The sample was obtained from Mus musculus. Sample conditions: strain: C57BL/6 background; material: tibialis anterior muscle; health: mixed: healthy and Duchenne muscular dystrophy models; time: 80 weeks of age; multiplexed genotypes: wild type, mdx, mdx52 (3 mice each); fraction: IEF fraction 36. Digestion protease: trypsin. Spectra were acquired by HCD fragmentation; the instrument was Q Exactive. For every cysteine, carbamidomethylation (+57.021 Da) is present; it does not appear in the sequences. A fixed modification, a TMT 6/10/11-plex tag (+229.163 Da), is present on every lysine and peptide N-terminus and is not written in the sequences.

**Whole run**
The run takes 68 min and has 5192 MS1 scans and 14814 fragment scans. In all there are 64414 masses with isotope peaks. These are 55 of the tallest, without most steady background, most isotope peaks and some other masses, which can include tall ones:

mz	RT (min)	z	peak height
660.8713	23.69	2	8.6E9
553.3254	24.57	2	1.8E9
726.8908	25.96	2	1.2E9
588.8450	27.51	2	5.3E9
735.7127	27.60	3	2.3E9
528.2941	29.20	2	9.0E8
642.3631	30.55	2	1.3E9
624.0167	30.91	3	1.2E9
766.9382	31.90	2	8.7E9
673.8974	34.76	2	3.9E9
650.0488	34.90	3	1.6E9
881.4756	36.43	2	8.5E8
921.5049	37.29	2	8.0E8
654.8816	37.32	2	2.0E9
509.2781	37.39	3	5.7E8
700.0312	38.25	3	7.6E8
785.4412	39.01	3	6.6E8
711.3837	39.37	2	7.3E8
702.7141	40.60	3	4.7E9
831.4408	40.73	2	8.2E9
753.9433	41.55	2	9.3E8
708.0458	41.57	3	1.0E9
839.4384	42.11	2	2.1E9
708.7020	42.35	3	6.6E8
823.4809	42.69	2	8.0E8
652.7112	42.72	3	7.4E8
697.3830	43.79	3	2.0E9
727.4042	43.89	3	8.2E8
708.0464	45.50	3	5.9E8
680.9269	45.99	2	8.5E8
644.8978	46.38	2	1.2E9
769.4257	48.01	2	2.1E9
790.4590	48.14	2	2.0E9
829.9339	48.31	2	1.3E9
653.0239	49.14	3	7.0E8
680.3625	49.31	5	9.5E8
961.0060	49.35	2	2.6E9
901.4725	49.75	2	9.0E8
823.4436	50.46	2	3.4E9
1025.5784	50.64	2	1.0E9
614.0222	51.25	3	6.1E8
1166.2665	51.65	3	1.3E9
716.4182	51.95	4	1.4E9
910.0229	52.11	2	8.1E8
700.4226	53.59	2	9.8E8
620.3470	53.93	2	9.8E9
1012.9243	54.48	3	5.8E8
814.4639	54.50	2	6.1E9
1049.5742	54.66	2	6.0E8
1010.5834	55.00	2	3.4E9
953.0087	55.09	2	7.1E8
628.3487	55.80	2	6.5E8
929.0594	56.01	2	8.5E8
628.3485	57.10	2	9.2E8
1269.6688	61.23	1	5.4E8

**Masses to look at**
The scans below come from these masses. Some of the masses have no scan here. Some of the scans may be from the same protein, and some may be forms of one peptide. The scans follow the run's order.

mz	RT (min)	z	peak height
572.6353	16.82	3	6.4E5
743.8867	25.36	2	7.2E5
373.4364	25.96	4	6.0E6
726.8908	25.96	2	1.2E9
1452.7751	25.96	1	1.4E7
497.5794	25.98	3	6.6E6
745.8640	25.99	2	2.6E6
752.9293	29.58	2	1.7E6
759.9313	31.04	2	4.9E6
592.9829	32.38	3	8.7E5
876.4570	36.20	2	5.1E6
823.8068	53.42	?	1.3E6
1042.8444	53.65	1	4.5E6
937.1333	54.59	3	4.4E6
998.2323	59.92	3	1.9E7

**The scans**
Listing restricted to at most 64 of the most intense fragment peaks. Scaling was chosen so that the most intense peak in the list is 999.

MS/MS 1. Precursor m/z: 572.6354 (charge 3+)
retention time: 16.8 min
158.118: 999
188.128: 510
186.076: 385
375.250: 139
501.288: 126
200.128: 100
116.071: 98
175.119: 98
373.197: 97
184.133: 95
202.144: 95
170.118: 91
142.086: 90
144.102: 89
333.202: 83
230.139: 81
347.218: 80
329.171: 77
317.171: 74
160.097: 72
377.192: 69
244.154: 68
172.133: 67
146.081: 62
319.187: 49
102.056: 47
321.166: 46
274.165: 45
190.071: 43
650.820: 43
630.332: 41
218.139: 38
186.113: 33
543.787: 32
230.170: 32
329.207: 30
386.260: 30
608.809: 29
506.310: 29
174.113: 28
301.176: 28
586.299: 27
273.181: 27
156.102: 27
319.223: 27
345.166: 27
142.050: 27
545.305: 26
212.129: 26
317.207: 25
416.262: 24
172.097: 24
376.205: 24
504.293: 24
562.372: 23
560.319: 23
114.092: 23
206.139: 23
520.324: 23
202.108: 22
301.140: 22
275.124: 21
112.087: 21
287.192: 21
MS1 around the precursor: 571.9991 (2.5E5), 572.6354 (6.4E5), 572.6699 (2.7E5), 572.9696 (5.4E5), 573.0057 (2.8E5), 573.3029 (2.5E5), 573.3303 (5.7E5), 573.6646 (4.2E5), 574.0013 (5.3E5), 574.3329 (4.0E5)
Labelled peaks: 175.119: y1, 416.262: y3, 545.305: y4, 543.787: y8++, 287.192: b1, 386.260: b2, 501.288: b3, 630.332: b4, 586.299: b8++, 650.820: b9++, 102.056: Imm-E, 112.087: Imm-R-NH3, 230.170: whole tag
First choice: GVDEQRQEEIQR
Estimated confidence: fairly high
Runners-up: none
From: Cardiac-enriched FHL2-interacting protein (CEFIP, D3Z1D3)

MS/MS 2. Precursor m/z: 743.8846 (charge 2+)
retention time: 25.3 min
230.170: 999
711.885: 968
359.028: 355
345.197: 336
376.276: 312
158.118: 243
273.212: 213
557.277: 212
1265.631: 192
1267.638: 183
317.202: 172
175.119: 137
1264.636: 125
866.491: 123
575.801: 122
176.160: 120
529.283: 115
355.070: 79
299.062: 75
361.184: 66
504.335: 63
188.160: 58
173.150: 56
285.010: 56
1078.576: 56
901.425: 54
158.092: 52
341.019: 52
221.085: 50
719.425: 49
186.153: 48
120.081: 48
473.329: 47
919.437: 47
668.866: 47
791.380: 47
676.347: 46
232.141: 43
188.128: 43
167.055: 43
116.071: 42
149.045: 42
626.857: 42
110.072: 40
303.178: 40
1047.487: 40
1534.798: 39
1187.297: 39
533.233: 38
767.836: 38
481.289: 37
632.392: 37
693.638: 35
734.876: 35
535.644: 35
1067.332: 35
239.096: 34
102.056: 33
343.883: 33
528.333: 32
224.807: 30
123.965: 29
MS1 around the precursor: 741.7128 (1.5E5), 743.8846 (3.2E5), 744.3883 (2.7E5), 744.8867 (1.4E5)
Labelled peaks: 376.276: y1, 504.335: y2, 632.392: y3, 719.425: y4, 866.491: y5, 345.197: b1, 1078.576: y7-CH4SO, 557.277: b3-CH4SO, 791.380: b5-CH4SO, 919.437: b6-CH4SO, 1047.487: b7-CH4SO, 317.202: a1, 711.885: prec-CH4SO++, 734.876: prec-H2O++, 102.056: Imm-E, 120.081: Imm-F, 230.170: whole tag
First choice: DM[Oxidation]EFSQQK
Estimated confidence: high
Runners-up: none
From: SURP and G-patch domain-containing protein 2 (Sugp2, Q8CH09)

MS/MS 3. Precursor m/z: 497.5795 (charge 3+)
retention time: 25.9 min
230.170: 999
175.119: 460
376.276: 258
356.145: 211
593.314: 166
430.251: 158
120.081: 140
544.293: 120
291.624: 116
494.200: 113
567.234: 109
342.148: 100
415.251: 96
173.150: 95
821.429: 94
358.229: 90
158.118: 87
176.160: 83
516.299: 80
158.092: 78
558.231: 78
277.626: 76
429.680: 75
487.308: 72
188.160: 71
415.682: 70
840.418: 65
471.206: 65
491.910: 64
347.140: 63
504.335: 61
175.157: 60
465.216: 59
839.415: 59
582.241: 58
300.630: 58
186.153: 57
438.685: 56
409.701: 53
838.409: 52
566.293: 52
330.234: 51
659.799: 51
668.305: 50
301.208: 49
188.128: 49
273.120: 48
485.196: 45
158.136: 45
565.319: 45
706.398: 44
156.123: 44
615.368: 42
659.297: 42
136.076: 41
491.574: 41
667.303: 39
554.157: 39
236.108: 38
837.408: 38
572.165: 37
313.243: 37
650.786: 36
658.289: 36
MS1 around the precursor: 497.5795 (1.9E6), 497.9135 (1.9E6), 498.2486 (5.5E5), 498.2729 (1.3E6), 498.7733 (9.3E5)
Labelled peaks: 376.276: y1, 504.335: y2, 358.229: b1, 415.251: b2, 582.241: b3, 487.308: y2-NH3, 615.368: y3-H2O, 330.234: a1, 491.574: prec-H2O+++, 120.081: Imm-F, 230.170: whole tag, 491.910: prec-H2O+++ M+1
First choice: QGEEFEQK with a calcium ion in place of two protons (+37.947 Da); the site is not settled
Estimated confidence: medium
Runners-up: none
From: Adenylate kinase isoenzyme 1 (Ak1, Q9R0Y5), if the peptide is right

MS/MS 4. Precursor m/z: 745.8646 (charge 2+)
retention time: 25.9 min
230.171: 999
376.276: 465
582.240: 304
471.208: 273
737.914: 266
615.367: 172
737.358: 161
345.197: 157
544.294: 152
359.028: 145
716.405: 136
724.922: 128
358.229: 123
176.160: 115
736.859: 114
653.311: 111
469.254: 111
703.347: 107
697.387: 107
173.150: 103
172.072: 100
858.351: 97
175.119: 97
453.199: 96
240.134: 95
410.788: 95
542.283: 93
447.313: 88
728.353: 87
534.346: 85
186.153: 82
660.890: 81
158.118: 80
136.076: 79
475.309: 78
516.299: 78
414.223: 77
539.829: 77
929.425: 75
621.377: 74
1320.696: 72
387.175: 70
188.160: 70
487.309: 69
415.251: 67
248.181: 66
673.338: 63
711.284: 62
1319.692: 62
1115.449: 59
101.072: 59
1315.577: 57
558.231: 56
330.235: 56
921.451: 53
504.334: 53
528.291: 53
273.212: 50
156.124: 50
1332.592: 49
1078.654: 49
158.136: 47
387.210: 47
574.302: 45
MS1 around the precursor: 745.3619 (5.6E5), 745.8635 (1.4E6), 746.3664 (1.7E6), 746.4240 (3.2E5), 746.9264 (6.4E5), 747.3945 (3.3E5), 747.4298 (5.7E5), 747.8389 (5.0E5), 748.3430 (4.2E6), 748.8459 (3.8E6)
Labelled peaks: 376.276: y1, 504.334: y2, 358.229: b1, 415.251: b2, 582.240: b3, 711.284: b4, 858.351: b5, 1115.449: b7, 487.309: y2-NH3, 615.367: y3-H2O, 330.235: a1, 736.859: prec-H2O++, 737.358: prec-NH3++, 101.072: Imm-Q, 230.171: whole tag
First choice: QGEEFEQK plus a calcium ion in place of two protons (+37.947 Da), site not determined
Estimated confidence: fairly high
Runners-up: none
From: Adenylate kinase isoenzyme 1 (Ak1, Q9R0Y5)

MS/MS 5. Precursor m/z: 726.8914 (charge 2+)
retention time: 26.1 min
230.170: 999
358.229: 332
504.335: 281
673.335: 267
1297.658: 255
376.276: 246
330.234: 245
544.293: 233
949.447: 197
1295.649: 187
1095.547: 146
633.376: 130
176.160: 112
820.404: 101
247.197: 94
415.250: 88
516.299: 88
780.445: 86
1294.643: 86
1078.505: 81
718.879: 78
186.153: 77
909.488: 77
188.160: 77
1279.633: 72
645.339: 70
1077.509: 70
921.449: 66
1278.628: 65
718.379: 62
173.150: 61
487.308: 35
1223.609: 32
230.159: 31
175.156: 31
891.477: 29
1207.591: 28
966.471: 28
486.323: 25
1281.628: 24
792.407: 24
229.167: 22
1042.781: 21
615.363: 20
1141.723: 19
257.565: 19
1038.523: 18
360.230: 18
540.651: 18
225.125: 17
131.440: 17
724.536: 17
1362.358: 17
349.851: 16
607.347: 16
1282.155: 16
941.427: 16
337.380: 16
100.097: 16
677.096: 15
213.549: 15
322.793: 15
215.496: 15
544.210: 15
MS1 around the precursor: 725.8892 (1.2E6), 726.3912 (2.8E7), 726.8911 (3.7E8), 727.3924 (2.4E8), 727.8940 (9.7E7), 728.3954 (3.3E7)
Compared with scan 4, this peptide measures about 37.95 Da lighter. Shared peaks include that scan's b1, b2, y1 and y2. Shifted by that mass: that scan's b3 to 544.293, b4 to 673.335, b5 to 820.404, b7 to 1077.509.
Labelled peaks: 376.276: y1, 504.335: y2, 633.376: y3, 780.445: y4, 909.488: y5, 1038.523: y6, 1095.547: y7, 358.229: b1, 415.250: b2, 544.293: b3, 673.335: b4, 820.404: b5, 949.447: b6, 1077.509: b7, 486.323: y2-H2O, 487.308: y2-NH3, 615.363: y3-H2O, 891.477: y5-H2O, 330.234: a1, 516.299: a3, 645.339: a4, 792.407: a5, 921.449: a6, 718.379: prec-NH3++, 230.170: whole tag, 718.879: prec-NH3++ M+1, 1078.505: b7 M+1
First choice: QGEEFEQK
Estimated confidence: high
Runners-up: none
From: Adenylate kinase isoenzyme 1 (Ak1, Q9R0Y5)

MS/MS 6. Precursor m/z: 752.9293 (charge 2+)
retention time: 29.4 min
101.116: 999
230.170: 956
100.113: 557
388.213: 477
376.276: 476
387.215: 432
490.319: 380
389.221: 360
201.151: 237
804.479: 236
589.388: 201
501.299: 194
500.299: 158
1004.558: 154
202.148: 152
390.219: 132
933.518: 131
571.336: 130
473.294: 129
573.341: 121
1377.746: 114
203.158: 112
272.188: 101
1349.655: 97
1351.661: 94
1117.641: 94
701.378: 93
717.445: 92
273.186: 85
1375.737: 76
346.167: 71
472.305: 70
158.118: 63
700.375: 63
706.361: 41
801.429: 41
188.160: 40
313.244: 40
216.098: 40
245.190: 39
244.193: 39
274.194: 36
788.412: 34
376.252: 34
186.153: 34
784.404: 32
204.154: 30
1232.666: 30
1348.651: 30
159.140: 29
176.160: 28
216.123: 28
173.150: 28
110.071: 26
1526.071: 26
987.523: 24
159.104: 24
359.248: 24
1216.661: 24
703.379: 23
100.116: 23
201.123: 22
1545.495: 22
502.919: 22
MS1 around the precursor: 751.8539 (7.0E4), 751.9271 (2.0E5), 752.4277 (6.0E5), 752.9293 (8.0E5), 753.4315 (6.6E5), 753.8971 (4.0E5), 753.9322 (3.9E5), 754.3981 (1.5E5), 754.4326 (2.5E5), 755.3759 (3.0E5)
Labelled peaks: 376.276: y1, 490.319: y2, 589.388: y3, 717.445: y4, 804.479: y5, 933.518: y6, 1004.558: y7, 359.248: y1-NH3, 472.305: y2-H2O, 987.523: y7-NH3, 473.294: a3, 230.170: whole tag
First choice: AEAAESQVNK
Estimated confidence: fairly high
Runners-up: none
From: a variant or close relative of Myosin-4 (Myh4, Q5SX39)

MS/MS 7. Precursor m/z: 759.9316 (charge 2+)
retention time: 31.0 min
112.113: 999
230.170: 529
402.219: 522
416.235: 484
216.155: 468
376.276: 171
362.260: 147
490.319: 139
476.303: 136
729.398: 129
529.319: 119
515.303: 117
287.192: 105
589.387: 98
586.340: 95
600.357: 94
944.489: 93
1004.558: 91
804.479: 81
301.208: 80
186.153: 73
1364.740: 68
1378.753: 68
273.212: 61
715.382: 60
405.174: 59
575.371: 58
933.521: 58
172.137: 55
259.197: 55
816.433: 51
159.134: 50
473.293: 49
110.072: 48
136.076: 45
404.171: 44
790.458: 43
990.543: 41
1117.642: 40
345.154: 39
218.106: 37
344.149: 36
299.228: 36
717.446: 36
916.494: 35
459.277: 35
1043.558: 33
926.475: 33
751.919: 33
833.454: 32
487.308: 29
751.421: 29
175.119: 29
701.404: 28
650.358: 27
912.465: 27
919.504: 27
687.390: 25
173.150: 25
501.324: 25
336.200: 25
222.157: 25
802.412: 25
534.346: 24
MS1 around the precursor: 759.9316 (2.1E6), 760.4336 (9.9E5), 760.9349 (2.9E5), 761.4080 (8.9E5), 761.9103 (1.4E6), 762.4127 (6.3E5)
Against scan 6, this peptide measures about 14.00 Da heavier. Shared peaks include that scan's y1, y2, y3, y4, y5, y6 and y7.
Labelled peaks: 376.276: y1, 490.319: y2, 589.387: y3, 717.446: y4, 804.479: y5, 933.521: y6, 1004.558: y7, 301.208: b1, 515.303: b3, 586.340: b4, 715.382: b5, 802.412: b6, 473.293: y2-NH3, 916.494: y6-NH3, 912.465: b7-H2O, 273.212: a1, 487.308: a3, 687.390: a5, 751.421: prec-NH3++, 230.170: whole tag, 751.919: prec-NH3++ M+1
First choice: AE[Methyl]AAESQVNK
Estimated confidence: fairly high
Runners-up: none
From: a variant or close relative of Myosin-4 (Myh4, Q5SX39)

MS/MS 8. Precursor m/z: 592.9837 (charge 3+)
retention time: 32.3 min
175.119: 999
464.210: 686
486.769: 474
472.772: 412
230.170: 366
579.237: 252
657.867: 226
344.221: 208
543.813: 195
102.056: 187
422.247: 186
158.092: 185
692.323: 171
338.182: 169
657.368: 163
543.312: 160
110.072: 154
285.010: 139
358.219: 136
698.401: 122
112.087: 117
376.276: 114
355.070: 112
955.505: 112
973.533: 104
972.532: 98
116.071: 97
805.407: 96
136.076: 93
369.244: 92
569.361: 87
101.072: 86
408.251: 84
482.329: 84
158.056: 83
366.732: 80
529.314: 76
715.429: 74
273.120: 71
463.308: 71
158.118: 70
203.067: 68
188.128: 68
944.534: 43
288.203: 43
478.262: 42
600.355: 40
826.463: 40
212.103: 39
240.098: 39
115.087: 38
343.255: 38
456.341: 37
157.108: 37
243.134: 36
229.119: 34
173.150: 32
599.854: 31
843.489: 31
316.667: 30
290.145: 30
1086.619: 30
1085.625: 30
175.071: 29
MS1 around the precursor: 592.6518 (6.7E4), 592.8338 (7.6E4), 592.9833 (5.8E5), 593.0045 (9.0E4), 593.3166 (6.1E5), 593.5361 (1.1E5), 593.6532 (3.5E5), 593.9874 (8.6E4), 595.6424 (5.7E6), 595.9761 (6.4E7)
Labelled peaks: 175.119: y1, 290.145: y2, 464.210: y4, 579.237: y5, 692.323: y6, 805.407: y7, 715.429: b4, 358.219: b4++, 843.489: b5, 422.247: b5++, 972.532: b6, 486.769: b6++, 1085.625: b7, 543.312: b7++, 599.854: b8++, 657.368: b9++, 157.108: y1-H2O, 158.092: y1-NH3, 273.120: y2-NH3, 482.329: b2-NH3, 569.361: b3-NH3, 698.401: b4-NH3, 826.463: b5-NH3, 955.505: b6-NH3, 478.262: b6-NH3++, 944.534: a6, 175.071: internal-SS, 203.067: internal-DS, 229.119: internal-LD, 243.134: internal-EL, 101.072: Imm-Q, 102.056: Imm-E, 112.087: Imm-R-NH3, 230.170: whole tag, 543.813: b7++ M+1, 600.355: b8++ M+1, 657.867: b9++ M+1, 973.533: b6 M+1
First choice: RLSEQELLDSSDR
Estimated confidence: high
Runners-up: none
From: a variant or close relative of Myosin-4 (Myh4, Q5SX39)

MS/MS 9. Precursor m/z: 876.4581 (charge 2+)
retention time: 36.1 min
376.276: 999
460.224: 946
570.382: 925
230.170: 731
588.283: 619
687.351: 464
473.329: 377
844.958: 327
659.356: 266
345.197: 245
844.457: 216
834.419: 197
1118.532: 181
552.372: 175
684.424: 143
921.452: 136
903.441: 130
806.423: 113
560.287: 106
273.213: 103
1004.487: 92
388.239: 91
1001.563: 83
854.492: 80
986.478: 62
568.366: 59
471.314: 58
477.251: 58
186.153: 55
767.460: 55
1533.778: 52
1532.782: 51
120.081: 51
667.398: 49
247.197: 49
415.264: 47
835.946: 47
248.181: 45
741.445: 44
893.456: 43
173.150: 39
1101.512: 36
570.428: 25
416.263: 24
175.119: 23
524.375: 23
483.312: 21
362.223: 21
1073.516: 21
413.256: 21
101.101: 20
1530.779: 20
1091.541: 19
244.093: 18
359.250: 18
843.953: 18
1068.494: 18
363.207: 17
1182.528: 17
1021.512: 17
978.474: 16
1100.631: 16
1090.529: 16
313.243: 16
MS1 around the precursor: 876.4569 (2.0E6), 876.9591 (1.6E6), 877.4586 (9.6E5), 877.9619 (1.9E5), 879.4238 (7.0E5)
Labelled peaks: 376.276: y1, 473.329: y2, 570.382: y3, 684.424: y4, 345.197: b1, 460.224: b2, 588.283: b3, 687.351: b4, 834.419: b5, 921.452: b6, 1068.494: b7, 1182.528: b8, 359.250: y1-NH3, 552.372: y3-H2O, 667.398: y4-NH3, 767.460: y5-CH4SO, 854.492: y6-CH4SO, 1001.563: y7-CH4SO, 1100.631: y8-CH4SO, 903.441: b6-H2O, 1004.487: b7-CH4SO, 1118.532: b8-CH4SO, 560.287: a3, 659.356: a4, 806.423: a5, 893.456: a6, 844.457: prec-CH4SO++, 244.093: internal-DQ, 120.081: Imm-F, 230.170: whole tag, 844.958: prec-CH4SO++ M+1
First choice: DDQVFSM[Oxidation]NPPK
Estimated confidence: high
Runners-up: none
From: Myosin-4 (Myh4, Q5SX39)

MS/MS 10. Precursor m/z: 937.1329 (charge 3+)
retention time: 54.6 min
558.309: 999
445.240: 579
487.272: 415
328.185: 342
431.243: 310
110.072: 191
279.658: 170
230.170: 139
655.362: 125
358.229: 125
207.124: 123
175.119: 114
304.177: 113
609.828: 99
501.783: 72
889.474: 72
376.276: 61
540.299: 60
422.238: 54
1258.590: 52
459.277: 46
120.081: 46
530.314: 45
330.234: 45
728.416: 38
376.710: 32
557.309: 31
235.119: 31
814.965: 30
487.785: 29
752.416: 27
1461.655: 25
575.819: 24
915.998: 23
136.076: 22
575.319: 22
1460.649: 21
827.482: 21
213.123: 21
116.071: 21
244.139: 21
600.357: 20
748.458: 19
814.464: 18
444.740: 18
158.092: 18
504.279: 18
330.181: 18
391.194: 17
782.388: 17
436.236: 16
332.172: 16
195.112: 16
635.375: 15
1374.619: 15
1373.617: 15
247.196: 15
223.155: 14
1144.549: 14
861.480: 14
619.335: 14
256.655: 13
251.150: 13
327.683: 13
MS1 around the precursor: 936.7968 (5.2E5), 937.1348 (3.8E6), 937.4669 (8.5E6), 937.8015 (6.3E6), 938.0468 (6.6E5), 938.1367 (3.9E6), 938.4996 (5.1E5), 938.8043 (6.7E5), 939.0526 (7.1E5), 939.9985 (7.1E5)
Labelled peaks: 175.119: y1, 391.194: y3, 504.279: y4, 782.388: y6, 1144.549: y9, 1258.590: y10, 1373.617: y11, 1460.649: y12, 358.229: b1, 487.272: b2, 558.309: b3, 655.362: b4, 752.416: b5, 889.474: b6, 445.240: b6++, 501.783: b7++, 575.319: b8++, 158.092: y1-NH3, 540.299: b3-H2O, 436.236: b6-H2O++, 609.828: b9-H2O++, 330.234: a1, 459.277: a2, 530.314: a3, 861.480: a6, 195.112: internal-PP, 207.124: internal-PH-CO, 223.155: internal-HI-CO, 235.119: internal-PH, 251.150: internal-HI, 332.172: internal-PPH, 110.072: Imm-H, 120.081: Imm-F, 136.076: Imm-Y, 230.170: whole tag, 575.819: b8++ M+1, 1374.619: y11 M+1, 1461.655: y12 M+1
First choice: QEAPPHIFSISDNAYQFMLTDR
Estimated confidence: high
Runners-up: none
From: Myosin-4 (Myh4, Q5SX39) (or a close relative)

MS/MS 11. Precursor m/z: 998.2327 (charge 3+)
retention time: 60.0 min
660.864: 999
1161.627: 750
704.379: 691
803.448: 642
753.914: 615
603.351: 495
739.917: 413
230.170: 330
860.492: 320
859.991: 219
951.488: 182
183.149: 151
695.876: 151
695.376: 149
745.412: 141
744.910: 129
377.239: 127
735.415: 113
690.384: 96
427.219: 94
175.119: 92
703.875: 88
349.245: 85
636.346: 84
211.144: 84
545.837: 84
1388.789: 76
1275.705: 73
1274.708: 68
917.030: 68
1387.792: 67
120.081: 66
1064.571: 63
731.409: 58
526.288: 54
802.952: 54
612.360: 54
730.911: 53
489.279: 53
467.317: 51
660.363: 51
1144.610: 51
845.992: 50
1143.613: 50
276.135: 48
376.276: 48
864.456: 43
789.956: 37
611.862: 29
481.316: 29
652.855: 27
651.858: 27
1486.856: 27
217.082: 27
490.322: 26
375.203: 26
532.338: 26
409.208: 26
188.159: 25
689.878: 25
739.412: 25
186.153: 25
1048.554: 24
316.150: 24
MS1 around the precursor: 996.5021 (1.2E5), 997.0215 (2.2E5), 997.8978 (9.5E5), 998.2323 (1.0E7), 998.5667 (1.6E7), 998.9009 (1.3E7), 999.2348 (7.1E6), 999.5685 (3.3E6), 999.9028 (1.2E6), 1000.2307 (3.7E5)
Labelled peaks: 175.119: y1, 489.279: y4, 636.346: y5, 735.415: y6, 864.456: y7, 951.488: y8, 1064.571: y9, 1161.627: y10, 1274.708: y11, 1387.792: y12, 1486.856: y13, 377.239: b1, 490.322: b2, 481.316: b4++, 545.837: b5++, 603.351: b6++, 660.864: b7++, 704.379: b8++, 753.914: b9++, 803.448: b10++, 859.991: b11++, 1143.613: y10-H2O, 1144.610: y10-NH3, 651.858: b7-H2O++, 695.376: b8-H2O++, 744.910: b9-H2O++, 349.245: a1, 183.149: internal-IP-CO, 211.144: internal-IP, 217.082: internal-SE, 276.135: internal-FQ, 316.150: internal-SEV, 375.203: internal-VFQ, 427.219: internal-PLSE, 526.288: internal-PLSEV, 120.081: Imm-F, 230.170: whole tag, 695.876: b8-H2O++ M+1, 745.412: b9-H2O++ M+1, 860.492: b11++ M+1, 1275.705: y11 M+1, 1388.789: y12 M+1
First choice: FLNKEDDSVVLIPLSEVFQVSR
Estimated confidence: high
Runners-up: none
From: Ecto-ADP-ribosyltransferase 3 (Art3, Q8R2G4)

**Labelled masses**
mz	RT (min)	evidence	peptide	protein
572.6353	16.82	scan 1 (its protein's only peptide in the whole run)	GVDEQRQEEIQR	CEFIP (rests on one peptide)
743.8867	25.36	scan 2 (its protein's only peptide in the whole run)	DM[Oxidation]EFSQQK	Sugp2 (rests on one peptide)
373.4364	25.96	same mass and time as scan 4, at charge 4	QGEEFEQK and a calcium ion in place of two protons (+37.947 Da), position not fixed by the fragments	Ak1
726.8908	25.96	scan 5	QGEEFEQK	Ak1
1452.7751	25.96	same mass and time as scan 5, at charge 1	QGEEFEQK	Ak1
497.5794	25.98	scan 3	QGEEFEQK, carrying a calcium ion in place of two protons (+37.947 Da) at an undetermined site (uncertain)	Ak1, if the peptide is right
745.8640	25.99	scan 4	QGEEFEQK and a calcium ion in place of two protons (+37.947 Da), position not fixed by the fragments	Ak1
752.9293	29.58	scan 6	AEAAESQVNK	a variant or close relative of Myh4
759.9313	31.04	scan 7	AE[Methyl]AAESQVNK	a variant or close relative of Myh4
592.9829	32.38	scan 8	RLSEQELLDSSDR	a variant or close relative of Myh4
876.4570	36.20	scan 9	DDQVFSM[Oxidation]NPPK	Myh4
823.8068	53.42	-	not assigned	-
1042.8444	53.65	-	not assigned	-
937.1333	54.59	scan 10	QEAPPHIFSISDNAYQFMLTDR	Myh4 (or a close relative)
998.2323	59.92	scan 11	FLNKEDDSVVLIPLSEVFQVSR	Art3

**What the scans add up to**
- Scans 6, 7, 8, 9 and 10: 4 peptides of Myosin-4 (Myh4, Q5SX39) or of its close relatives.